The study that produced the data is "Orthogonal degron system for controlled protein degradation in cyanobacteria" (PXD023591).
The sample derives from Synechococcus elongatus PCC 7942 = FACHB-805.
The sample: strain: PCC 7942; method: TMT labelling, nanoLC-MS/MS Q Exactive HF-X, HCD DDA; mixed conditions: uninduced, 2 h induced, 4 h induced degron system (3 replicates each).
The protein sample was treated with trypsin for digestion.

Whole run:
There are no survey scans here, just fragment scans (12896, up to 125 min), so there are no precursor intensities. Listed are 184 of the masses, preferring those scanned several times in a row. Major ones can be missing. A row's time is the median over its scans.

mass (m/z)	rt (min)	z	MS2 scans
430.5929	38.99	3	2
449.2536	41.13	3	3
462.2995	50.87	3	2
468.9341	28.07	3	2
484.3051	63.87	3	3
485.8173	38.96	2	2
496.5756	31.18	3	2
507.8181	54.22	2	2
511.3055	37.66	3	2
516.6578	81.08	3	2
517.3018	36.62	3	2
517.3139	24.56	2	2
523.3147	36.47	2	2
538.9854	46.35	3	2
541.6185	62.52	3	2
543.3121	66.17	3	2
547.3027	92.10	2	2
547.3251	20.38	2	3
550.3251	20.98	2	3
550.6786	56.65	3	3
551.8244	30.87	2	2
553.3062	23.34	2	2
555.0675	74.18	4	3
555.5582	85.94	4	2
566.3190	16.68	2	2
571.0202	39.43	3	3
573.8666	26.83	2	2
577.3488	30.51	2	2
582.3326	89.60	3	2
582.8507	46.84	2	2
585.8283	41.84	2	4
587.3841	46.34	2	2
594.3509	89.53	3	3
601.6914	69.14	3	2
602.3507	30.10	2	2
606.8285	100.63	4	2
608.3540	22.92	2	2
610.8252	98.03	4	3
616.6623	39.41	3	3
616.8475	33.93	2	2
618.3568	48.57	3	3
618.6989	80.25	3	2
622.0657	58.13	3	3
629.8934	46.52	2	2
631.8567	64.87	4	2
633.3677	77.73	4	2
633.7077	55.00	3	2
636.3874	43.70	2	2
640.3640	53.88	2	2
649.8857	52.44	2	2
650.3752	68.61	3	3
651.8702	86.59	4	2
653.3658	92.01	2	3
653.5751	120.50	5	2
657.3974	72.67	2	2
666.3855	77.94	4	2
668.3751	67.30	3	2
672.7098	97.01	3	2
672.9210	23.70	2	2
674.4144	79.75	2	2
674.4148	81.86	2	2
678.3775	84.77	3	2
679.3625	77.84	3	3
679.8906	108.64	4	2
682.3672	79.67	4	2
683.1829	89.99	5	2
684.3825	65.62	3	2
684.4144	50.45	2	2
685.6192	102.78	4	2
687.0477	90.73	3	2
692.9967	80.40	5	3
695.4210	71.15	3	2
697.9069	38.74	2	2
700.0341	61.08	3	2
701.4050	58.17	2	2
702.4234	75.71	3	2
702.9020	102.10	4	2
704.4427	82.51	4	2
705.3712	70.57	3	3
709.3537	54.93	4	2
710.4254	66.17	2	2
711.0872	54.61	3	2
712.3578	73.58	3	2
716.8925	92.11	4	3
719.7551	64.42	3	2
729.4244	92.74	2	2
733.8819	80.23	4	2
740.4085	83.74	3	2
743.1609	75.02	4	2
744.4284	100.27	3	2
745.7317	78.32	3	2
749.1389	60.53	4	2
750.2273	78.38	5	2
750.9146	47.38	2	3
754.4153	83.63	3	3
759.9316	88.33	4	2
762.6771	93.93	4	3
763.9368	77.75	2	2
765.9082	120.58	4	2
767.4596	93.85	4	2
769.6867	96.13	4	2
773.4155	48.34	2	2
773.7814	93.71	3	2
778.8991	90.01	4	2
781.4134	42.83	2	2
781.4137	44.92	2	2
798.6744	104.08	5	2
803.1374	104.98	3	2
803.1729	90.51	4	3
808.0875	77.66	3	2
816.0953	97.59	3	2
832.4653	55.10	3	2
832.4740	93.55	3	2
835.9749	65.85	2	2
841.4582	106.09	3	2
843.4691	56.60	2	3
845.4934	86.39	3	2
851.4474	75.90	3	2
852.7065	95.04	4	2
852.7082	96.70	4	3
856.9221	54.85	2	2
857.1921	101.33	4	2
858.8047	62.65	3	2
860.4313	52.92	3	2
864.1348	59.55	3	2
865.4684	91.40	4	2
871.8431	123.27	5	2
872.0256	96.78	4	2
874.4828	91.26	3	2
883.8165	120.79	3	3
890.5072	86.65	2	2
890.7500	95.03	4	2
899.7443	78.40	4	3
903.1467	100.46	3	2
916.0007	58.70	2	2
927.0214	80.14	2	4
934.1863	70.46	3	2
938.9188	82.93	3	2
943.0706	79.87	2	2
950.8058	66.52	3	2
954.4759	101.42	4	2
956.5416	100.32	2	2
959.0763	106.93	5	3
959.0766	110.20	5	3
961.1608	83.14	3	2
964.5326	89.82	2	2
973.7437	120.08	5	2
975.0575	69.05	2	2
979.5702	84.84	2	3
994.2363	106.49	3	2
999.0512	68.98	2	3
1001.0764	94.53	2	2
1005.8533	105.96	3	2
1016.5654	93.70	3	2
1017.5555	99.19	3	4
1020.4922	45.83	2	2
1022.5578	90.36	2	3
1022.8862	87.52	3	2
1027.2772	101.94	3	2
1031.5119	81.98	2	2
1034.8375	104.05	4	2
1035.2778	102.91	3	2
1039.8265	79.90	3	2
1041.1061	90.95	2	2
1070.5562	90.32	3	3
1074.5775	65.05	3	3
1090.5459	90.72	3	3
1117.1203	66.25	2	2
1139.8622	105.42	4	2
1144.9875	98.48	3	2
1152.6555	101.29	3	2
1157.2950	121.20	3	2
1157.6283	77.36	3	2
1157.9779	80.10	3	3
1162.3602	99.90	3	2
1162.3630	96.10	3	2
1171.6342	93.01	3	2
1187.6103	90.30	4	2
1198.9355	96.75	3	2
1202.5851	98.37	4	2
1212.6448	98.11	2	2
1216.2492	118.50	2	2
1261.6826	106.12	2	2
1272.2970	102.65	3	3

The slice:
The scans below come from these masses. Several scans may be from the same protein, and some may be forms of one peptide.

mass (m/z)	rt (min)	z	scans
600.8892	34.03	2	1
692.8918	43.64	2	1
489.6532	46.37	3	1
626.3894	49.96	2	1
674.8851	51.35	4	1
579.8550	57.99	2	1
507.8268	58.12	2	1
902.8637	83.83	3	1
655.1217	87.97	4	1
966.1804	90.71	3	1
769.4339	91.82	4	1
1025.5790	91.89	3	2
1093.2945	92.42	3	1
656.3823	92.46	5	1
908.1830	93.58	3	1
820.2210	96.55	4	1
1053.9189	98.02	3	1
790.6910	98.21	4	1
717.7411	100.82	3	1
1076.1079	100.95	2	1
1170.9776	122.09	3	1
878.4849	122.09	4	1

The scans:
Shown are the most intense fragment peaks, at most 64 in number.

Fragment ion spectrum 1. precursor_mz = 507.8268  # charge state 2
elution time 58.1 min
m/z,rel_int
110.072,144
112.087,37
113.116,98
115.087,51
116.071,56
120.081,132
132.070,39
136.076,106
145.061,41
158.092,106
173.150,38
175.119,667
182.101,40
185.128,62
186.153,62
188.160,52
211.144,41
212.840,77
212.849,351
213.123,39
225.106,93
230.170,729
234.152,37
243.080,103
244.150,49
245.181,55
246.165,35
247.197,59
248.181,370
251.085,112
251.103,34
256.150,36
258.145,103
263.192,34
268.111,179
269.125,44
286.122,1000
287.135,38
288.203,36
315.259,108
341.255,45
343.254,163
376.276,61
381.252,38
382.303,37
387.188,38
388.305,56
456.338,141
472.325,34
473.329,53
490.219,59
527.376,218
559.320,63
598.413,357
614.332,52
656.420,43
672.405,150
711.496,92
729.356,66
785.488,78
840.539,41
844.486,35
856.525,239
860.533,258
ID: [+229.1629]-LLAALER [99%]
Protein: Beta sliding clamp (dnaN, P52023)
Annotated peaks:
| m/z | ion |
|---|---|
| 112.087 | immonium R-NH3 |
| 158.092 | y1-NH3 |
| 175.119 | y1 |
| 230.170 | intact tag |
| 287.135 | y2-NH3 |
| 315.259 | a1 |
| 343.254 | b1 |
| 456.338 | b2 |
| 527.376 | b3 |
| 559.320 | y5 |
| 598.413 | b4 |
| 672.405 | y6 |
| 711.496 | b5 |
| 840.539 | b6 |

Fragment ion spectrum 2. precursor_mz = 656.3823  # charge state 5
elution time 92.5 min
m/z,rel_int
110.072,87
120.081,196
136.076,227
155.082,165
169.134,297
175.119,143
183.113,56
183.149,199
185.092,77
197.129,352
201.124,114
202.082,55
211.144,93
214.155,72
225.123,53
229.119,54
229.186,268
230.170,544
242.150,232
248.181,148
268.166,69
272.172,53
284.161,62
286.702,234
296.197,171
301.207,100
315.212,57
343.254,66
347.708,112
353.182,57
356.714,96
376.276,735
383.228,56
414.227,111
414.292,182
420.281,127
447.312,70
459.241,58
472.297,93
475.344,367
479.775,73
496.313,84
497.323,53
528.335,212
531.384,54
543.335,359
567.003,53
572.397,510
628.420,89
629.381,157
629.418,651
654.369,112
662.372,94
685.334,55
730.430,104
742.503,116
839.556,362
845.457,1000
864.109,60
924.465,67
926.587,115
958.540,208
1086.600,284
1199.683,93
ID: [+229.1629]-ALNTTDIQIQLNSNTSPVVLSPLGPVK[+229.1629] [99%]
Protein: Beta sliding clamp (dnaN, P52023)
Annotated peaks:
| m/z | ion |
|---|---|
| 155.082 | int(GP) |
| 169.134 | int(PV-CO) |
| 183.113 | int(LS-H2O) |
| 183.149 | int(PL-CO) |
| 185.092 | int(SP) |
| 197.129 | int(PV) |
| 201.124 | int(LS) |
| 202.082 | int(NS) |
| 211.144 | int(PL) |
| 214.155 | int(IQ-CO) |
| 229.119 | int(DI) |
| 230.170 | intact tag |
| 242.150 | int(IQ) |
| 268.166 | int(PLG) |
| 284.161 | int(SPV) |
| 286.702 | y3^2+ |
| 296.197 | int(PVV) |
| 301.207 | b1 |
| 315.212 | y4^2+ |
| 376.276 | y1 |
| 383.228 | int(SPVV) |
| 414.292 | b2 |
| 420.281 | y6^2+ |
| 475.344 | y2 |
| 496.313 | int(PVVLS) |
| 528.335 | b3 |
| 572.397 | y3 |
| 629.381 | b4 |
| 629.418 | y4 |
| 730.430 | b5 |
| 742.503 | y5 |
| 839.556 | y6 |
| 845.457 | b6 |
| 926.587 | y7 |
| 958.540 | b7 |
| 1086.600 | b8 |
| 1199.683 | b9 |

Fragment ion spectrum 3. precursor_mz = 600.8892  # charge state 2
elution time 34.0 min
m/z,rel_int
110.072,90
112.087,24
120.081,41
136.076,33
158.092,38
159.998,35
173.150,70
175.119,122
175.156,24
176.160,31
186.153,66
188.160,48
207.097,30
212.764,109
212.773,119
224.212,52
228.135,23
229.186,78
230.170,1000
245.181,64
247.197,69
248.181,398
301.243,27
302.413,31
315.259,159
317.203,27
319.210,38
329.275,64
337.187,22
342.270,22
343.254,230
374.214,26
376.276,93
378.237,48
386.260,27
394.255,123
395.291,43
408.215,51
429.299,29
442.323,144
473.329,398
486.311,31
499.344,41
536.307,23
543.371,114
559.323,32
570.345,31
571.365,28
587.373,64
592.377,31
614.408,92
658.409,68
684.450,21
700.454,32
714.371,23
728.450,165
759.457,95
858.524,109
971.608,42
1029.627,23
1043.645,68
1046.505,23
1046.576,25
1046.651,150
ID: [+229.1629]-IVTANPK[+229.1629] [99%]
Protein: Sulfate-binding protein (sbpA, P27366)
Annotated peaks:
| m/z | ion |
|---|---|
| 230.170 | intact tag |
| 315.259 | a1 |
| 343.254 | b1 |
| 376.276 | y1 |
| 442.323 | b2 |
| 473.329 | y2 |
| 543.371 | b3 |
| 570.345 | y3-NH3 |
| 587.373 | y3 |
| 592.377 | precursor-NH3^2+ |
| 614.408 | b4 |
| 658.409 | y4 |
| 700.454 | a5 |
| 728.450 | b5 |
| 759.457 | y5 |
| 858.524 | y6 |

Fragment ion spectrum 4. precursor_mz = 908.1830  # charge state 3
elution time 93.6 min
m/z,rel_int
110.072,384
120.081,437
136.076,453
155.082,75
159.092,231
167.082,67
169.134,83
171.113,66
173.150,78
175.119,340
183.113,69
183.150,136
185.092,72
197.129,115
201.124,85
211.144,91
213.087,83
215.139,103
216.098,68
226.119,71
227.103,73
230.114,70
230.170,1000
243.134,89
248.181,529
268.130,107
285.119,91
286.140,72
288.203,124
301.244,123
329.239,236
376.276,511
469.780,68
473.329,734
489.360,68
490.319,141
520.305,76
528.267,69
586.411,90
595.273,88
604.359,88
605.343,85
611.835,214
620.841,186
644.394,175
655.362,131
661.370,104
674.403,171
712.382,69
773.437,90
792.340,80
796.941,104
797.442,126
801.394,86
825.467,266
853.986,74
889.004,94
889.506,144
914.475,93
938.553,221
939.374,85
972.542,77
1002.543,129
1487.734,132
ID: [+229.1629]-VPNNGIITNSVVALVTQEGNPK[+229.1629] [90%]
Protein: Sulfate-binding protein (sbpA, P27366)
Annotated peaks:
| m/z | ion |
|---|---|
| 230.170 | intact tag |
| 301.244 | a1 |
| 329.239 | b1 |
| 376.276 | y1 |
| 473.329 | y2 |
| 644.394 | y4 |
| 773.437 | y5 |
| 1002.543 | y7 |

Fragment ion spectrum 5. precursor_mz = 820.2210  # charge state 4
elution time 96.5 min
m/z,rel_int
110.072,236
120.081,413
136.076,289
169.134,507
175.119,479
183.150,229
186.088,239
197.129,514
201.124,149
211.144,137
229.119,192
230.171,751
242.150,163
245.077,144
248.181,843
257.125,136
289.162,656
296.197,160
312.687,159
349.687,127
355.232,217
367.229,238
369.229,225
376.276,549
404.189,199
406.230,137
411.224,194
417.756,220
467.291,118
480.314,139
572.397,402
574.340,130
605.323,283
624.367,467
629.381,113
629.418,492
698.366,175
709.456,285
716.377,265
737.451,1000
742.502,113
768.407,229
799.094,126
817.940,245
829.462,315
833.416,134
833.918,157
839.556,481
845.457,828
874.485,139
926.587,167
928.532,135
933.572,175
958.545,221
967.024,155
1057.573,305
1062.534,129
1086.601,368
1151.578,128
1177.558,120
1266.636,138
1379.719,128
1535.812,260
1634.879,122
The same neutral mass as scan 2, at another charge, but 4 min later. The peaks in common include that scan's b7, b8, y1, y3, y4, y5, y6 and y7.
ID: [+229.1629]-ALNTTDIQIQLNSNTSPVVLSPLGPVK[+229.1629] [90%]
Protein: Beta sliding clamp (dnaN, P52023)
Annotated peaks:
| m/z | ion |
|---|---|
| 230.171 | intact tag |
| 296.197 | int(PVV) |
| 355.232 | int(IQI) |
| 376.276 | y1 |
| 572.397 | y3 |
| 629.381 | b4 |
| 629.418 | y4 |
| 742.502 | y5 |
| 839.556 | y6 |
| 845.457 | b6 |
| 926.587 | y7 |
| 958.545 | b7 |
| 1086.601 | b8 |

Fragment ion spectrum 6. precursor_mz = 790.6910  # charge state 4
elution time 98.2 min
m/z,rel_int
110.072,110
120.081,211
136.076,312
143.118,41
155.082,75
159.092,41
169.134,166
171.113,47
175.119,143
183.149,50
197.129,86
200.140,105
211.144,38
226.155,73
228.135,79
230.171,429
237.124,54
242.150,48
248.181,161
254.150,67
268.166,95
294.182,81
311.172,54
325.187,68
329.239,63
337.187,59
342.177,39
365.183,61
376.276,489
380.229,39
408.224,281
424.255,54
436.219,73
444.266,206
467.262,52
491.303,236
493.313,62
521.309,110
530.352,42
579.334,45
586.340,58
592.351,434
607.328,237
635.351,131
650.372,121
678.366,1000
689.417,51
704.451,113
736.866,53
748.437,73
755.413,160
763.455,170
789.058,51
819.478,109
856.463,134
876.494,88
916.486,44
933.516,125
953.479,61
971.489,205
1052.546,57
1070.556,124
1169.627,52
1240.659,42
ID: [+229.1629]-VDYAIPPVNINIQGPVAVVDTYTDK[+229.1629] [99%]
Protein: Sulfate-binding protein (sbpA, P27366)
Annotated peaks:
| m/z | ion |
|---|---|
| 136.076 | immonium Y |
| 143.118 | int(VA-CO) |
| 155.082 | int(GP) |
| 169.134 | int(PV-CO) |
| 171.113 | int(VA) |
| 183.149 | int(IP-CO) |
| 197.129 | int(PV) |
| 200.140 | int(NI-CO) |
| 211.144 | int(IP) |
| 228.135 | int(NI) |
| 230.171 | intact tag |
| 242.150 | int(IQ) |
| 254.150 | int(GPV) |
| 268.166 | int(PVA) |
| 294.182 | int(PPV) |
| 311.172 | int(PVN) |
| 325.187 | int(GPVA) |
| 329.239 | b1 |
| 342.177 | int(NIN) |
| 376.276 | y1 |
| 408.224 | int(PPVN) |
| 424.255 | int(PVNI) |
| 444.266 | b2 |
| 491.303 | y2 |
| 521.309 | int(PPVNI) |
| 579.334 | a3 |
| 592.351 | y3 |
| 607.328 | b3 |
| 635.351 | int(PPVNIN) |
| 650.372 | a4 |
| 678.366 | b4 |
| 755.413 | y4 |
| 856.463 | y5 |
| 916.486 | y15-NH3^2+ |
| 953.479 | y6-H2O |
| 971.489 | y6 |
| 1052.546 | y7-H2O |
| 1070.556 | y7 |
| 1169.627 | y8 |
| 1240.659 | y9 |

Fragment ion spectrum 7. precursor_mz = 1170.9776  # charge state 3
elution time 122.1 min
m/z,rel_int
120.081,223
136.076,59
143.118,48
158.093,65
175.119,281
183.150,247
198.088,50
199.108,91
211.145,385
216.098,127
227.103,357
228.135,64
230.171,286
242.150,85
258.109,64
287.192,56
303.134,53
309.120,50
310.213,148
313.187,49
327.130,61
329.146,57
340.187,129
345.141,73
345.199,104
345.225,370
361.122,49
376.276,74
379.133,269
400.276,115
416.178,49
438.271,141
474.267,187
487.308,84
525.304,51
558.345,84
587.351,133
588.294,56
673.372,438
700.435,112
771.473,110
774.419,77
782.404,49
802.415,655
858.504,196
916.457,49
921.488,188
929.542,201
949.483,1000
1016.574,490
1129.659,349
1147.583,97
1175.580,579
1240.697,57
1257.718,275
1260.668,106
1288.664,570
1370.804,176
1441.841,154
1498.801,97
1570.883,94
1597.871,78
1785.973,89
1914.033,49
ID: [+229.1629]-GISADEFPELPLVQSQEALQLSASALIEGLR [99%]
Protein: Beta sliding clamp (dnaN, P52023)
Annotated peaks:
| m/z | ion |
|---|---|
| 120.081 | immonium F |
| 158.093 | y1-NH3 |
| 175.119 | y1 |
| 183.150 | int(LP-CO) |
| 198.088 | int(QS-H2O) |
| 199.108 | int(PE-CO) |
| 211.145 | int(LP) |
| 216.098 | int(QS) |
| 227.103 | int(PE) |
| 228.135 | int(VQ) |
| 230.171 | intact tag |
| 242.150 | int(LQ) |
| 258.109 | int(QE) |
| 287.192 | b1 |
| 310.213 | int(PLV) |
| 313.187 | int(ALQ) |
| 327.130 | int(SQE-H2O) |
| 329.146 | int(QEA) |
| 340.187 | int(PEL) |
| 345.141 | int(SQE) |
| 345.225 | y3 |
| 400.276 | b2 |
| 416.178 | int(SQEA) |
| 438.271 | int(PLVQ) |
| 474.267 | y4 |
| 487.308 | b3 |
| 525.304 | int(PLVQS) |
| 558.345 | b4 |
| 587.351 | y5 |
| 673.372 | b5 |
| 700.435 | y6 |
| 771.473 | y7 |
| 774.419 | a6 |
| 802.415 | b6 |
| 858.504 | y8 |
| 921.488 | a7 |
| 929.542 | y9 |
| 949.483 | b7 |
| 1016.574 | y10 |
| 1129.659 | y11 |
| 1147.583 | a9 |
| 1175.580 | b9 |
| 1240.697 | y12-NH3 |
| 1257.718 | y12 |
| 1260.668 | a10 |
| 1288.664 | b10 |
| 1370.804 | y13 |
| 1441.841 | y14 |
| 1498.801 | b12 |
| 1570.883 | y15 |
| 1597.871 | b13 |
| 1785.973 | y17 |
| 1914.033 | y18 |

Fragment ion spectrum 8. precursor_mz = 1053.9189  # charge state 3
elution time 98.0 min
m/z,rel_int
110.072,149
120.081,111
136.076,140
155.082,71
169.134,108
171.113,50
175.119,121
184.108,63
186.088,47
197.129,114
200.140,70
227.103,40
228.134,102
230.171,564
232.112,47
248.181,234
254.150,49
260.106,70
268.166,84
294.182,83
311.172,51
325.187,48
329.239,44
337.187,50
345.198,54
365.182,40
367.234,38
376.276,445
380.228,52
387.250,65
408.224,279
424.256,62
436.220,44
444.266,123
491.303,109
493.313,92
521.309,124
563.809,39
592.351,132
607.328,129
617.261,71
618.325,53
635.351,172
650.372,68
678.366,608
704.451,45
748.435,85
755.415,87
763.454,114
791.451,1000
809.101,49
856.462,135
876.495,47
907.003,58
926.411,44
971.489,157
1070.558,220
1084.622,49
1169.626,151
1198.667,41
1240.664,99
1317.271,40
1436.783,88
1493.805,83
The same neutral mass as scan 6, at another charge and at about the same time. Shared peaks include scan 6's y2, y3, y4, y5, y6, y7, y8 and y9.
ID: [+229.1629]-VDYAIPPVNINIQGPVAVVDTYTDK[+229.1629] [99%]
Protein: Sulfate-binding protein (sbpA, P27366)
Annotated peaks:
| m/z | ion |
|---|---|
| 136.076 | immonium Y |
| 155.082 | int(GP) |
| 169.134 | int(PV-CO) |
| 171.113 | int(VA) |
| 186.088 | int(QG) |
| 197.129 | int(PV) |
| 200.140 | int(NI-CO) |
| 228.134 | int(NI) |
| 230.171 | intact tag |
| 254.150 | int(GPV) |
| 268.166 | int(PVA) |
| 294.182 | int(PPV) |
| 311.172 | int(PVN) |
| 325.187 | int(GPVA) |
| 329.239 | b1 |
| 367.234 | int(PVAV) |
| 376.276 | y1 |
| 408.224 | int(PPVN) |
| 424.256 | int(PVNI) |
| 444.266 | b2 |
| 491.303 | y2 |
| 521.309 | int(PPVNI) |
| 592.351 | y3 |
| 607.328 | b3 |
| 635.351 | int(PPVNIN) |
| 650.372 | a4 |
| 678.366 | b4 |
| 755.415 | y4 |
| 763.454 | a5 |
| 791.451 | b5 |
| 856.462 | y5 |
| 971.489 | y6 |
| 1070.558 | y7 |
| 1084.622 | b8 |
| 1169.626 | y8 |
| 1198.667 | b9 |
| 1240.664 | y9 |
| 1436.783 | y11 |
| 1493.805 | y12 |

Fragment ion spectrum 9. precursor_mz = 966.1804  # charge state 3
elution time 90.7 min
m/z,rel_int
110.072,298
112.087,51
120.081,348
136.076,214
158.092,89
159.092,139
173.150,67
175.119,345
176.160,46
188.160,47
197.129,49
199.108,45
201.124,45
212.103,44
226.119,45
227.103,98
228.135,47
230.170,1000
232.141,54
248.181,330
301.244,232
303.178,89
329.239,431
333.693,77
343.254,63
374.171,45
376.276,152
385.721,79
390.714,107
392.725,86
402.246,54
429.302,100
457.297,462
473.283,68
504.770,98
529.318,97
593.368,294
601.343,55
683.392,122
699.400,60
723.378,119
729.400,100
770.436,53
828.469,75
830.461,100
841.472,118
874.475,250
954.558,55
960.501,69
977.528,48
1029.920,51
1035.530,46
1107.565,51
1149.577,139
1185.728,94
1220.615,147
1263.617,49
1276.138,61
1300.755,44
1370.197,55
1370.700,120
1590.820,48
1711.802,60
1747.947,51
ID: [+229.1629]-VQPEFFGDGGWFDK[+229.1629]VQQAVAGR [99%]
Protein: Sulfate-binding protein (sbpA, P27366)
Annotated peaks:
| m/z | ion |
|---|---|
| 112.087 | immonium R-NH3 |
| 120.081 | immonium F |
| 158.092 | y1-NH3 |
| 159.092 | immonium W |
| 175.119 | y1 |
| 199.108 | int(PE-CO) |
| 226.119 | int(QP) |
| 227.103 | int(PE) |
| 228.135 | int(VQ) |
| 230.170 | intact tag |
| 232.141 | y2 |
| 301.244 | a1 |
| 303.178 | y3 |
| 329.239 | b1 |
| 374.171 | int(PEF) |
| 402.246 | y4 |
| 429.302 | a2 |
| 457.297 | b2 |
| 473.283 | y5 |
| 593.368 | y9^2+ |
| 601.343 | y6 |
| 683.392 | b4 |
| 729.400 | y7 |
| 828.469 | y8 |
| 830.461 | b5 |
| 874.475 | y14^2+ |
| 960.501 | y16^2+ |
| 977.528 | b6 |
| 1107.565 | y18^2+ |
| 1149.577 | b8 |
| 1185.728 | y9 |
| 1220.615 | y20^2+ |
| 1263.617 | b10 |
| 1276.138 | y21-NH3^2+ |
| 1300.755 | y10 |
| 1711.802 | b13 |
| 1747.947 | y14 |

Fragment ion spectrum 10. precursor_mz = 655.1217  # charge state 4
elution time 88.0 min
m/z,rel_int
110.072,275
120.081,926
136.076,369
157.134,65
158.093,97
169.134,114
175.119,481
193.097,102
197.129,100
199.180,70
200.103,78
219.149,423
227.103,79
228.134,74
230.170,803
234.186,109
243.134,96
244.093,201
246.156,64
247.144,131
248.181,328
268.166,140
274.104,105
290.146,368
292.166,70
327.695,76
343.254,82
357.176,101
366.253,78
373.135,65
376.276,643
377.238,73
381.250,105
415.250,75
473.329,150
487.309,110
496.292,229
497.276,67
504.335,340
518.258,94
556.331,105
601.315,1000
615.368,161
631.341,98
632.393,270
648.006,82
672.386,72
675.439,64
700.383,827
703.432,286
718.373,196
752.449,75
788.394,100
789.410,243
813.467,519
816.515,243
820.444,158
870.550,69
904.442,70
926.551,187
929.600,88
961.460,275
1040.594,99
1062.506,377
ID: [+229.1629]-GQADVLLNYENELILAQQK[+229.1629] [99%]
Protein: Sulfate-binding protein (sbpA, P27366)
Annotated peaks:
| m/z | ion |
|---|---|
| 136.076 | immonium Y |
| 230.170 | intact tag |
| 357.176 | int(NEL) |
| 373.135 | int(ENE) |
| 376.276 | y1 |
| 415.250 | b2 |
| 487.309 | y2-NH3 |
| 504.335 | y2 |
| 601.315 | b4 |
| 615.368 | y3-NH3 |
| 632.393 | y3 |
| 672.386 | a5 |
| 700.383 | b5 |
| 703.432 | y4 |
| 813.467 | b6 |
| 816.515 | y5 |
| 926.551 | b7 |
| 929.600 | y6 |
| 1040.594 | b8 |

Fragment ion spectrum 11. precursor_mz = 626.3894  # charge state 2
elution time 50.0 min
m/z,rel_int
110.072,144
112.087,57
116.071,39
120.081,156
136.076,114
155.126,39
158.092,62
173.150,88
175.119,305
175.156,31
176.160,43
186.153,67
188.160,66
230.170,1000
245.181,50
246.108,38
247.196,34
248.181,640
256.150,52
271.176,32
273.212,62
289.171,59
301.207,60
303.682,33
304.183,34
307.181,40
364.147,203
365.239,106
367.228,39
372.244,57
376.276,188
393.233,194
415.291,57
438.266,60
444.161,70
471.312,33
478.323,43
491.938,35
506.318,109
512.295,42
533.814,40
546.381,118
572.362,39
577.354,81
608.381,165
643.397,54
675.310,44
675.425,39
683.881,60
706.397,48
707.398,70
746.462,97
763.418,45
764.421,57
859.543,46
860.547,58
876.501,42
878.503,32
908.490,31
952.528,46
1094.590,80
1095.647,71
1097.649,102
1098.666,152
ID: [+229.1629]-YLAEGLK[+229.1629] [99%]
Protein: Beta sliding clamp (dnaN, P52023)
Annotated peaks:
| m/z | ion |
|---|---|
| 136.076 | immonium Y |
| 230.170 | intact tag |
| 365.239 | a1 |
| 376.276 | y1 |
| 393.233 | b1 |
| 478.323 | a2 |
| 506.318 | b2 |
| 546.381 | y3 |
| 577.354 | b3 |
| 675.425 | y4 |
| 706.397 | b4 |
| 746.462 | y5 |
| 763.418 | b5 |
| 859.543 | y6 |
| 876.501 | b6 |

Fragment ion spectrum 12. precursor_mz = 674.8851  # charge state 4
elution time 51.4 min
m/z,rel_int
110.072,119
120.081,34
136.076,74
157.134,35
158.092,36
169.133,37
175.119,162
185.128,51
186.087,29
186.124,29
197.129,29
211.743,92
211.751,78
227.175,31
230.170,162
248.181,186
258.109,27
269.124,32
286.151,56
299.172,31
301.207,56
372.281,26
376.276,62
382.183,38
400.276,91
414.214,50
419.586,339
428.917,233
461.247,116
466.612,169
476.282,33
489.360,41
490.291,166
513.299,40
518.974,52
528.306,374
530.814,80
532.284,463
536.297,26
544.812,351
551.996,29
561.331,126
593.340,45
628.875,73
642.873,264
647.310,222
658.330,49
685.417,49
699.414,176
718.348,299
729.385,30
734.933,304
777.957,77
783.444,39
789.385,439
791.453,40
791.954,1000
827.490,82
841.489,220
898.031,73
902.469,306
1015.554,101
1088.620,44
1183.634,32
ID: [+229.1629]-AVPSRPNHPVLANVLLAADAGTQR [99%]
Protein: Beta sliding clamp (dnaN, P52023)
Annotated peaks:
| m/z | ion |
|---|---|
| 110.072 | immonium H |
| 157.134 | int(LA-CO) |
| 158.092 | y1-NH3 |
| 169.133 | int(VP-CO) |
| 175.119 | y1 |
| 185.128 | int(LA) |
| 186.087 | int(AN) |
| 197.129 | int(VP) |
| 227.175 | int(LL) |
| 230.170 | intact tag |
| 258.109 | int(AAD) |
| 286.151 | y2-NH3 |
| 299.172 | int(LAN) |
| 301.207 | b1 |
| 372.281 | a2 |
| 400.276 | b2 |
| 428.917 | b10^3+ |
| 461.247 | y4 |
| 466.612 | b11^3+ |
| 476.282 | b7^2+ |
| 490.291 | b12^3+ |
| 528.306 | b13^3+ |
| 532.284 | y5 |
| 536.297 | b8-NH3^2+ |
| 544.812 | b8^2+ |
| 561.331 | b14^3+ |
| 593.340 | b9^2+ |
| 642.873 | b10^2+ |
| 647.310 | y6 |
| 699.414 | b11^2+ |
| 718.348 | y7 |
| 734.933 | b12^2+ |
| 783.444 | b13-NH3^2+ |
| 789.385 | y8 |
| 791.954 | b13^2+ |
| 841.489 | b14^2+ |
| 898.031 | b15^2+ |
| 902.469 | y9 |
| 1015.554 | y10 |
| 1088.620 | b8 |

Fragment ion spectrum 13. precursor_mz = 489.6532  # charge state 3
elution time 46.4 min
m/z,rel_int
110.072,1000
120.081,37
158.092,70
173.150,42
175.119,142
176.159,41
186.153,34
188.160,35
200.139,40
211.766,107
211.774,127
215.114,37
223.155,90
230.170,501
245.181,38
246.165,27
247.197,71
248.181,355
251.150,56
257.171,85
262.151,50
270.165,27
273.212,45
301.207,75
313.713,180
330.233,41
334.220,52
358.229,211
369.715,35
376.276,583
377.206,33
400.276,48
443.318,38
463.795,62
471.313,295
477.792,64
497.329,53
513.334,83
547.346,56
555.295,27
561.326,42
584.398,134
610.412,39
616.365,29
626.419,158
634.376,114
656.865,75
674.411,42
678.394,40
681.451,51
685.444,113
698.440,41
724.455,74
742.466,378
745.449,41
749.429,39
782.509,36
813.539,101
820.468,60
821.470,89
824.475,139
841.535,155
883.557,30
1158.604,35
ID: [+229.1629]-QILTGVHLK[+229.1629] [99%]
Protein: Beta sliding clamp (dnaN, P52023)
Annotated peaks:
| m/z | ion |
|---|---|
| 110.072 | immonium H |
| 223.155 | int(HL-CO) |
| 230.170 | intact tag |
| 245.181 | y2^2+ |
| 251.150 | int(HL) |
| 313.713 | y3^2+ |
| 330.233 | a1 |
| 358.229 | b1 |
| 376.276 | y1 |
| 443.318 | a2 |
| 471.313 | b2 |
| 584.398 | b3 |
| 626.419 | y3 |
| 685.444 | b4 |
| 724.455 | b5-H2O |
| 742.466 | b5 |
| 782.509 | y5 |
| 813.539 | a6 |
| 841.535 | b6 |
| 883.557 | y6 |

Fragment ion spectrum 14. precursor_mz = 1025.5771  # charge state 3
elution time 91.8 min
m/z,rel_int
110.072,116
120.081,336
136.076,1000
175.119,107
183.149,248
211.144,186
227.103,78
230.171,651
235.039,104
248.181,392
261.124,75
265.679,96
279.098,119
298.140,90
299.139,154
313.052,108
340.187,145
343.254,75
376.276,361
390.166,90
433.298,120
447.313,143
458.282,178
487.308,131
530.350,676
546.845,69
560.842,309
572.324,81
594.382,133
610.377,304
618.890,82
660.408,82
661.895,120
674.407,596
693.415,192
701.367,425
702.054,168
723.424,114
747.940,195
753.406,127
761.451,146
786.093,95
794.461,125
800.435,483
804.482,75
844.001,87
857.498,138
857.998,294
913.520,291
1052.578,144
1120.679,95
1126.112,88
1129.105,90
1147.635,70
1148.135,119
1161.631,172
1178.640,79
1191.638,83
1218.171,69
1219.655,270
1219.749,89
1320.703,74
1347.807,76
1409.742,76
ID: [+229.1629]-K[+229.1629]VSEAFVQFLFTPEAQAEFAK[+229.1629] [99%]
Protein: Sulfate-binding protein (sbpA, P27366)
Annotated peaks:
| m/z | ion |
|---|---|
| 120.081 | immonium F |
| 230.171 | intact tag |
| 298.140 | int(PEA) |
| 376.276 | y1 |
| 447.313 | y2 |
| 487.308 | b5^2+ |
| 560.842 | b6^2+ |
| 594.382 | y3 |
| 610.377 | b7^2+ |
| 674.407 | b8^2+ |
| 723.424 | y4 |
| 747.940 | b9^2+ |
| 794.461 | y5 |
| 804.482 | b10^2+ |
| 1120.679 | b6 |
| 1219.655 | y9 |
| 1219.749 | b7 |
| 1320.703 | y10 |
| 1347.807 | b8 |

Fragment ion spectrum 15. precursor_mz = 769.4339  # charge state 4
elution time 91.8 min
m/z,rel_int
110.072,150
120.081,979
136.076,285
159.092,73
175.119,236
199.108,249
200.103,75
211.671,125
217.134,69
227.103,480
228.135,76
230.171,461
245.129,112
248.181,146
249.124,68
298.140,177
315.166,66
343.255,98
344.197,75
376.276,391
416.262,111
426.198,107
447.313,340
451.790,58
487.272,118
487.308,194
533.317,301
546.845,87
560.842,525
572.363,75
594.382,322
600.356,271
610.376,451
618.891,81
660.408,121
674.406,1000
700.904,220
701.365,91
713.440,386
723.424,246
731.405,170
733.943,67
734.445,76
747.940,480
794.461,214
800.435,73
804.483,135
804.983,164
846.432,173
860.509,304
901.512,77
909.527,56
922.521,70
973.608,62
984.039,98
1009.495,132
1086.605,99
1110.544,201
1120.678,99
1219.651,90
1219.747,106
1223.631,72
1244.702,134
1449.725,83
The same neutral mass as scan 14, in a different charge state and at about the same time. Shared peaks include scan 14's b9^2+, b10^2+, y1, y2, y3, y4, y5 and y9.
ID: [+229.1629]-K[+229.1629]VSEAFVQFLFTPEAQAEFAK[+229.1629] [99%]
Protein: Sulfate-binding protein (sbpA, P27366)
Annotated peaks:
| m/z | ion |
|---|---|
| 120.081 | immonium F |
| 199.108 | int(TP) |
| 200.103 | int(AQ) |
| 227.103 | int(PE) |
| 228.135 | int(VQ) |
| 230.171 | intact tag |
| 249.124 | int(FT) |
| 298.140 | int(PEA) |
| 376.276 | y1 |
| 426.198 | int(PEAQ) |
| 447.313 | y2 |
| 451.790 | b4^2+ |
| 487.308 | b5^2+ |
| 560.842 | b6^2+ |
| 594.382 | y3 |
| 610.376 | b7^2+ |
| 674.406 | b8^2+ |
| 723.424 | y4 |
| 747.940 | b9^2+ |
| 794.461 | y5 |
| 804.483 | b10^2+ |
| 804.983 | b10^2+ 13C |
| 922.521 | y6 |
| 973.608 | b5 |
| 1120.678 | b6 |
| 1219.651 | y9 |
| 1219.747 | b7 |

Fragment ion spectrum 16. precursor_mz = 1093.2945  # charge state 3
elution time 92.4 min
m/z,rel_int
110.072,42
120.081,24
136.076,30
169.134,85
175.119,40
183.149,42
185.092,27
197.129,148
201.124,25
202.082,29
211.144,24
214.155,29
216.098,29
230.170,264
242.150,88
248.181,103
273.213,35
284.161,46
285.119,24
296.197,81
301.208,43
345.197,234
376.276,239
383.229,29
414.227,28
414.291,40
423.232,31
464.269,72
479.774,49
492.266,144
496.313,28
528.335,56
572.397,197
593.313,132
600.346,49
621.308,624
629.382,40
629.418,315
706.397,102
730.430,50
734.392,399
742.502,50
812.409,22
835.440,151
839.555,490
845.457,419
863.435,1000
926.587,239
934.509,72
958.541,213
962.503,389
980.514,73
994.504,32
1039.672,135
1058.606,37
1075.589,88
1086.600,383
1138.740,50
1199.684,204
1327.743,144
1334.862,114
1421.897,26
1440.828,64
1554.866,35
Same neutral mass as scan 5, at another charge, but 4 min earlier. The peaks in common include scan 5's b7, b8, y1, y3, y4, y5, y6 and y7.
ID: [+229.1629]-ALNTTDIQIQLNSNTSPVVLSPLGPVK[+229.1629] [99%]
Protein: Beta sliding clamp (dnaN, P52023)
Annotated peaks:
| m/z | ion |
|---|---|
| 169.134 | int(PV-CO) |
| 183.149 | int(PL-CO) |
| 185.092 | int(SP) |
| 197.129 | int(PV) |
| 201.124 | int(LS) |
| 202.082 | int(NS) |
| 211.144 | int(PL) |
| 214.155 | int(IQ-CO) |
| 216.098 | int(NT) |
| 230.170 | intact tag |
| 242.150 | int(IQ) |
| 273.213 | a1 |
| 284.161 | int(SPV) |
| 296.197 | int(PVV) |
| 301.208 | b1 |
| 376.276 | y1 |
| 383.229 | int(SPVV) |
| 414.291 | b2 |
| 496.313 | int(PVVLS) |
| 528.335 | b3 |
| 572.397 | y3 |
| 629.382 | b4 |
| 629.418 | y4 |
| 730.430 | b5 |
| 742.502 | y5 |
| 839.555 | y6 |
| 845.457 | b6 |
| 926.587 | y7 |
| 958.541 | b7 |
| 1039.672 | y8 |
| 1058.606 | a8 |
| 1086.600 | b8 |
| 1138.740 | y9 |
| 1199.684 | b9 |
| 1327.743 | b10 |
| 1334.862 | y11 |
| 1421.897 | y12 |
| 1440.828 | b11 |
| 1554.866 | b12 |

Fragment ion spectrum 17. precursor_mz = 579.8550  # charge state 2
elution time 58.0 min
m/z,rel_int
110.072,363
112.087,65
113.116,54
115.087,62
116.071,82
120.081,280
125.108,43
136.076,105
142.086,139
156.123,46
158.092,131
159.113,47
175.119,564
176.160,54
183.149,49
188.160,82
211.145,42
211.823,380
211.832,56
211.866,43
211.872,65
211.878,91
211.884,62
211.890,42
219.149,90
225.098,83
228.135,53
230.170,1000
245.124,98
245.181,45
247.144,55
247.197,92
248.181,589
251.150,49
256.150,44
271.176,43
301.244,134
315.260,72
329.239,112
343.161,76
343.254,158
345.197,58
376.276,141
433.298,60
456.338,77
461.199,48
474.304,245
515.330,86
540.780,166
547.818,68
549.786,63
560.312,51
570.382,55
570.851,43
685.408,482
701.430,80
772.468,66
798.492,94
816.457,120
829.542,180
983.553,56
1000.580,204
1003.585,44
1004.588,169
ID: [+229.1629]-LLNDIVSR [99%]
Protein: Beta sliding clamp (dnaN, P52023)
Annotated peaks:
| m/z | ion |
|---|---|
| 112.087 | immonium R-NH3 |
| 158.092 | y1-NH3 |
| 175.119 | y1 |
| 230.170 | intact tag |
| 245.124 | y2-NH3 |
| 315.260 | a1 |
| 343.161 | int(LND) |
| 343.254 | b1 |
| 456.338 | b2 |
| 474.304 | y4 |
| 570.382 | b3 |
| 570.851 | precursor-H2O^2+ |
| 685.408 | b4 |
| 798.492 | b5 |
| 816.457 | y7 |

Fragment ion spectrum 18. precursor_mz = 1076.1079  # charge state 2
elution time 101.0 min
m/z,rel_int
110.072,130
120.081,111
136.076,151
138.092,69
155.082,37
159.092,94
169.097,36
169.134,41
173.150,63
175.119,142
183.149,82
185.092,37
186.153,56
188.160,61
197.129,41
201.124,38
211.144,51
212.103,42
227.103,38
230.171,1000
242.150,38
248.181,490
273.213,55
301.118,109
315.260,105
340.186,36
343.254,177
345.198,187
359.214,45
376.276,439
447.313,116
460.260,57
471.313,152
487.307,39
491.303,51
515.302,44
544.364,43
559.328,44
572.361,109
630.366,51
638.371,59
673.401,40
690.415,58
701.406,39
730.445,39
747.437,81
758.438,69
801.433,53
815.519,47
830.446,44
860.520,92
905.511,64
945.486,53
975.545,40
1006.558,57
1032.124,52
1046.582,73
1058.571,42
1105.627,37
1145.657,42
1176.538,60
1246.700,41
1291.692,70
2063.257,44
ID: [+229.1629]-IQTWFTVADLGGWAK[+229.1629] [99%]
Protein: Sulfate-binding protein (sbpA, P27366)
Annotated peaks:
| m/z | ion |
|---|---|
| 120.081 | immonium F |
| 159.092 | immonium W |
| 230.171 | intact tag |
| 315.260 | a1 |
| 343.254 | b1 |
| 376.276 | y1 |
| 447.313 | y2 |
| 471.313 | b2 |
| 544.364 | a3 |
| 572.361 | b3 |
| 690.415 | y4 |
| 730.445 | a4 |
| 747.437 | y5 |
| 758.438 | b4 |
| 860.520 | y6 |
| 905.511 | b5 |
| 975.545 | y7 |
| 1006.558 | b6 |
| 1046.582 | y8 |
| 1105.627 | b7 |
| 1145.657 | y9 |
| 1246.700 | y10 |
| 1291.692 | b9 |
Likely interfering peptide: [+229.1629]-ETVAAEC[+57.0215]ADMGWGQFK[+229.1629]PLLAEAAIEALRPIQTK[+229.1629]/4 at m/z 1076.34, with b2 460.260, b3 559.328, b4 630.366, b5 701.406, y5 815.519, b6 830.446, b9 1176.538, y17 2063.257

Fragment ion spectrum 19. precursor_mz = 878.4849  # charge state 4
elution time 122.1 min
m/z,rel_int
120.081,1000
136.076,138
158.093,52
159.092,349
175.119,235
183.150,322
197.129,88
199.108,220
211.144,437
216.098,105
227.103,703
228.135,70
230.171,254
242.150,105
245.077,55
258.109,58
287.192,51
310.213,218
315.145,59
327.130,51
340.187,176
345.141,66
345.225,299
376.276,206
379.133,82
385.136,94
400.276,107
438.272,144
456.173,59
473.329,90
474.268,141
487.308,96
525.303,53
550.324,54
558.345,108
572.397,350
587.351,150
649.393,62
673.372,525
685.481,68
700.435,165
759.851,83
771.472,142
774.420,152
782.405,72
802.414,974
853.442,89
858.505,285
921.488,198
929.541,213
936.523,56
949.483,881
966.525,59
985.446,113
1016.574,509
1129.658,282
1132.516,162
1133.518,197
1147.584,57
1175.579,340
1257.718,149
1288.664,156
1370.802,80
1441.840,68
The same neutral mass as scan 7, in a different charge state and at about the same time. The peaks in common include scan 7's y7, y8, y9, y10, y11, y12, y13 and y14.
ID: [+229.1629]-GISADEFPELPLVQSQEALQLSASALIEGLR [99%]
Protein: Beta sliding clamp (dnaN, P52023)
Annotated peaks:
| m/z | ion |
|---|---|
| 120.081 | immonium F |
| 158.093 | y1-NH3 |
| 175.119 | y1 |
| 183.150 | int(LP-CO) |
| 199.108 | int(PE-CO) |
| 211.144 | int(LP) |
| 216.098 | int(QS) |
| 227.103 | int(PE) |
| 228.135 | int(VQ) |
| 230.171 | intact tag |
| 242.150 | int(LQ) |
| 245.077 | int(DE) |
| 258.109 | int(QE) |
| 287.192 | b1 |
| 310.213 | int(PLV) |
| 327.130 | int(SQE-H2O) |
| 340.187 | int(PEL) |
| 345.141 | int(SQE) |
| 345.225 | y3 |
| 400.276 | b2 |
| 438.272 | int(PLVQ) |
| 474.268 | y4 |
| 487.308 | b3 |
| 525.303 | int(PLVQS) |
| 550.324 | int(PELPL) |
| 558.345 | b4 |
| 587.351 | y5 |
| 649.393 | int(PELPLV) |
| 673.372 | b5 |
| 700.435 | y6 |
| 771.472 | y7 |
| 774.420 | a6 |
| 802.414 | b6 |
| 858.505 | y8 |
| 921.488 | a7 |
| 929.541 | y9 |
| 949.483 | b7 |
| 1016.574 | y10 |
| 1129.658 | y11 |
| 1147.584 | a9 |
| 1175.579 | b9 |
| 1257.718 | y12 |
| 1288.664 | b10 |
| 1370.802 | y13 |
| 1441.840 | y14 |

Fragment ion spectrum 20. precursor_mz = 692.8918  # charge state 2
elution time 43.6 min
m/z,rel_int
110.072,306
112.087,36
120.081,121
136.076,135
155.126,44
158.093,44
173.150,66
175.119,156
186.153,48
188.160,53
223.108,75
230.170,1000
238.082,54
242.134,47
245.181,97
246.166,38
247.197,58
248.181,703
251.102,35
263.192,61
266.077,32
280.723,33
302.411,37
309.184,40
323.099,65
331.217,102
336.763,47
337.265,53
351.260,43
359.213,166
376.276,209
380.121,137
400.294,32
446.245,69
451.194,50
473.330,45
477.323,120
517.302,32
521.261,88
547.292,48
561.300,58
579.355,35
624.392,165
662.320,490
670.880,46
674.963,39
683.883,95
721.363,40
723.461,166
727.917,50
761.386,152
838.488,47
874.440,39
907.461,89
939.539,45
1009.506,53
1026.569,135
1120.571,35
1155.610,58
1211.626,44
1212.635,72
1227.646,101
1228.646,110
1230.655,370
ID: [+229.1629]-ESTDVFTK[+229.1629] [99%]
Protein: Sulfate-binding protein (sbpA, P27366)
Annotated peaks:
| m/z | ion |
|---|---|
| 120.081 | immonium F |
| 230.170 | intact tag |
| 331.217 | a1 |
| 359.213 | b1 |
| 376.276 | y1 |
| 446.245 | b2 |
| 477.323 | y2 |
| 547.292 | b3 |
| 624.392 | y3 |
| 662.320 | b4 |
| 683.883 | precursor-H2O^2+ |
| 723.461 | y4 |
| 761.386 | b5 |
| 838.488 | y5 |
| 939.539 | y6 |
| 1009.506 | b7 |
| 1026.569 | y7 |

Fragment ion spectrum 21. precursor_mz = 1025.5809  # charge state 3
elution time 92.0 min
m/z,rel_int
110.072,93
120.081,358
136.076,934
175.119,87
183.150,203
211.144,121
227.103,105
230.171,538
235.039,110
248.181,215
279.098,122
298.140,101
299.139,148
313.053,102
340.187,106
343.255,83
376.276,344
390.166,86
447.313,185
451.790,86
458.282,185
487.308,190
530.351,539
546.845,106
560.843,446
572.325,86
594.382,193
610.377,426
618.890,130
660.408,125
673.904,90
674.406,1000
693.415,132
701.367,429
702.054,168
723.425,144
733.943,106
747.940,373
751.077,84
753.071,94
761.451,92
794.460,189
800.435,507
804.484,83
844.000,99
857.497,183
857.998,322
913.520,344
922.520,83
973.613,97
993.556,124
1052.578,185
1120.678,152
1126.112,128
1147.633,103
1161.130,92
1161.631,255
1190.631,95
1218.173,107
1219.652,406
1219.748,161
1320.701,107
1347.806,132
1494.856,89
The same precursor as scan 14 and at about the same time. Recurring here: that scan's b10^2+, y1, y2, y3, y4, y5, y9 and y10.
ID: [+229.1629]-K[+229.1629]VSEAFVQFLFTPEAQAEFAK[+229.1629] [99%]
Protein: Sulfate-binding protein (sbpA, P27366)
Annotated peaks:
| m/z | ion |
|---|---|
| 120.081 | immonium F |
| 227.103 | int(PE) |
| 230.171 | intact tag |
| 298.140 | int(PEA) |
| 376.276 | y1 |
| 447.313 | y2 |
| 451.790 | b4^2+ |
| 487.308 | b5^2+ |
| 560.843 | b6^2+ |
| 594.382 | y3 |
| 610.377 | b7^2+ |
| 674.406 | b8^2+ |
| 723.425 | y4 |
| 747.940 | b9^2+ |
| 794.460 | y5 |
| 804.484 | b10^2+ |
| 922.520 | y6 |
| 973.613 | b5 |
| 993.556 | y7 |
| 1120.678 | b6 |
| 1219.652 | y9 |
| 1219.748 | b7 |
| 1320.701 | y10 |
| 1347.806 | b8 |

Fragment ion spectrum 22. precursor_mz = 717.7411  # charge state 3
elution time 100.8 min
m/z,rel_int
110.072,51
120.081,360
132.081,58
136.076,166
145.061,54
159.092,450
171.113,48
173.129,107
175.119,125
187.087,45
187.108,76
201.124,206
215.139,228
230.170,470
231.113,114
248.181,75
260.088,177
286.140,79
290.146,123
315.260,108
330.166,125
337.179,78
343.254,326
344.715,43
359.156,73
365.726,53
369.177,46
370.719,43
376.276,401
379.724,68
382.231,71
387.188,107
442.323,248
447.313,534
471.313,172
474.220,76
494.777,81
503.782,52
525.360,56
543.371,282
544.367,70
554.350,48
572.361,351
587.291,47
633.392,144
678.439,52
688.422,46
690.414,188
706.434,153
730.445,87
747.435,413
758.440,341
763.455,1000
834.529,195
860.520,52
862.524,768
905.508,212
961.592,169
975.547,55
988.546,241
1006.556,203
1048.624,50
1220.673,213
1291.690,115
Same neutral mass as scan 18, at another charge and at about the same time. The peaks in common include that scan's b6, b9, y1, y2, y4, y5, y6 and y7.
ID: [+229.1629]-IQTWFTVADLGGWAK[+229.1629] [99%]
Protein: Sulfate-binding protein (sbpA, P27366)
Annotated peaks:
| m/z | ion |
|---|---|
| 120.081 | immonium F |
| 159.092 | immonium W |
| 171.113 | int(VA) |
| 173.129 | int(TV-CO) |
| 201.124 | int(TV) |
| 230.170 | intact tag |
| 286.140 | int(VAD) |
| 315.260 | a1 |
| 343.254 | b1 |
| 376.276 | y1 |
| 387.188 | int(TVAD) |
| 447.313 | y2 |
| 471.313 | b2 |
| 544.367 | a3 |
| 554.350 | b3-H2O |
| 572.361 | b3 |
| 633.392 | y3 |
| 690.414 | y4 |
| 730.445 | a4 |
| 747.435 | y5 |
| 758.440 | b4 |
| 860.520 | y6 |
| 905.508 | b5 |
| 975.547 | y7 |
| 988.546 | b6-H2O |
| 1006.556 | b6 |
| 1291.690 | b9 |

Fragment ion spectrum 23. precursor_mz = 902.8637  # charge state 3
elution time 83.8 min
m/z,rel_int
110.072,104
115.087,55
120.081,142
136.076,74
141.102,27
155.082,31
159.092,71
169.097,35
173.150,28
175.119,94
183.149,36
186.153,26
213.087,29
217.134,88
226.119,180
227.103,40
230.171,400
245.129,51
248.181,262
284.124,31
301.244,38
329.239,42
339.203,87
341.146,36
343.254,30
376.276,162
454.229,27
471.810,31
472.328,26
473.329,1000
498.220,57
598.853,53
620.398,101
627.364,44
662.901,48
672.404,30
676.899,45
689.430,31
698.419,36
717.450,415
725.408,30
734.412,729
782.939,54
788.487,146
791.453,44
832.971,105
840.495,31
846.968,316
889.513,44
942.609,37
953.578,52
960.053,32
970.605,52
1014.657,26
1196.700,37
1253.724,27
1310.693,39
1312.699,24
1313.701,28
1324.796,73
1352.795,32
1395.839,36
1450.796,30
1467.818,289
ID: [+229.1629]-VGFRPALPEGVDPQLLAPFPK[+229.1629] [99%]
Protein: Sulfate-binding protein (sbpA, P27366)
Annotated peaks:
| m/z | ion |
|---|---|
| 120.081 | immonium F |
| 141.102 | int(PA-CO) |
| 169.097 | int(PA) |
| 213.087 | int(DP) |
| 217.134 | int(PF-CO) |
| 226.119 | int(PQ) |
| 227.103 | int(PE) |
| 230.171 | intact tag |
| 245.129 | int(PF) |
| 284.124 | int(PEG) |
| 301.244 | a1 |
| 329.239 | b1 |
| 339.203 | int(PQL) |
| 341.146 | int(DPQ) |
| 376.276 | y1 |
| 454.229 | int(DPQL) |
| 473.329 | y2 |
| 498.220 | int(PEGVD) |
| 598.853 | b9^2+ |
| 620.398 | y3 |
| 627.364 | b10^2+ |
| 672.404 | b4-NH3 |
| 676.899 | b11^2+ |
| 689.430 | b4 |
| 717.450 | y4 |
| 725.408 | b12-H2O^2+ |
| 734.412 | b12^2+ |
| 782.939 | b13^2+ |
| 788.487 | y5 |
| 840.495 | b6-NH3 |
| 846.968 | b14^2+ |
| 942.609 | a7 |
| 953.578 | b7-NH3 |
| 960.053 | b16^2+ |
| 970.605 | b7 |
| 1014.657 | y7 |
| 1196.700 | b9 |
| 1253.724 | b10 |
| 1324.796 | a11 |
| 1352.795 | b11 |
| 1450.796 | b12-NH3 |
| 1467.818 | b12 |

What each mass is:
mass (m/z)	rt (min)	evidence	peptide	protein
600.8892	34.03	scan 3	[+229.1629]-IVTANPK[+229.1629]	sbpA
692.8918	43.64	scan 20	[+229.1629]-ESTDVFTK[+229.1629]	sbpA
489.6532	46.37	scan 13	[+229.1629]-QILTGVHLK[+229.1629]	dnaN
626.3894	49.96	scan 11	[+229.1629]-YLAEGLK[+229.1629]	dnaN
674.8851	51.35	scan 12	[+229.1629]-AVPSRPNHPVLANVLLAADAGTQR	dnaN
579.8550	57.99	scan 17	[+229.1629]-LLNDIVSR	dnaN
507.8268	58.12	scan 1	[+229.1629]-LLAALER	dnaN
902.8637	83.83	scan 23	[+229.1629]-VGFRPALPEGVDPQLLAPFPK[+229.1629]	sbpA
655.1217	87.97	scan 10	[+229.1629]-GQADVLLNYENELILAQQK[+229.1629]	sbpA
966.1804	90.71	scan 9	[+229.1629]-VQPEFFGDGGWFDK[+229.1629]VQQAVAGR	sbpA
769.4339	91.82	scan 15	[+229.1629]-K[+229.1629]VSEAFVQFLFTPEAQAEFAK[+229.1629]	sbpA
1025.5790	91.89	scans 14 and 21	[+229.1629]-K[+229.1629]VSEAFVQFLFTPEAQAEFAK[+229.1629]	sbpA
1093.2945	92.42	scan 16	[+229.1629]-ALNTTDIQIQLNSNTSPVVLSPLGPVK[+229.1629]	dnaN
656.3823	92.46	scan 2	[+229.1629]-ALNTTDIQIQLNSNTSPVVLSPLGPVK[+229.1629]	dnaN
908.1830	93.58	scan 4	[+229.1629]-VPNNGIITNSVVALVTQEGNPK[+229.1629]	sbpA
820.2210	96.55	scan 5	[+229.1629]-ALNTTDIQIQLNSNTSPVVLSPLGPVK[+229.1629]	dnaN
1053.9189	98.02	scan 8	[+229.1629]-VDYAIPPVNINIQGPVAVVDTYTDK[+229.1629]	sbpA
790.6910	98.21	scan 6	[+229.1629]-VDYAIPPVNINIQGPVAVVDTYTDK[+229.1629]	sbpA
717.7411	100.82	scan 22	[+229.1629]-IQTWFTVADLGGWAK[+229.1629]	sbpA
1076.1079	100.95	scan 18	[+229.1629]-IQTWFTVADLGGWAK[+229.1629]	sbpA
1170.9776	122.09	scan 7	[+229.1629]-GISADEFPELPLVQSQEALQLSASALIEGLR	dnaN
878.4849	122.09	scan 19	[+229.1629]-GISADEFPELPLVQSQEALQLSASALIEGLR	dnaN

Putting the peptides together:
- Scans 1, 2, 5, 7, 11, 12, 13, 16, 17 and 19: 7 peptides of Beta sliding clamp (dnaN, P52023). These scans cover residues 20-43, 75-82, 111-141, 154-162, 268-274 and 330-363 of its 375 residues.
- Scans 3, 4, 6, 8, 9, 10, 14, 15, 18, 20, 21, 22 and 23: 9 peptides of Sulfate-binding protein (sbpA, P27366). These scans cover residues 125-146, 161-167, 213-239, 243-267 and 272-350 of its 350 residues.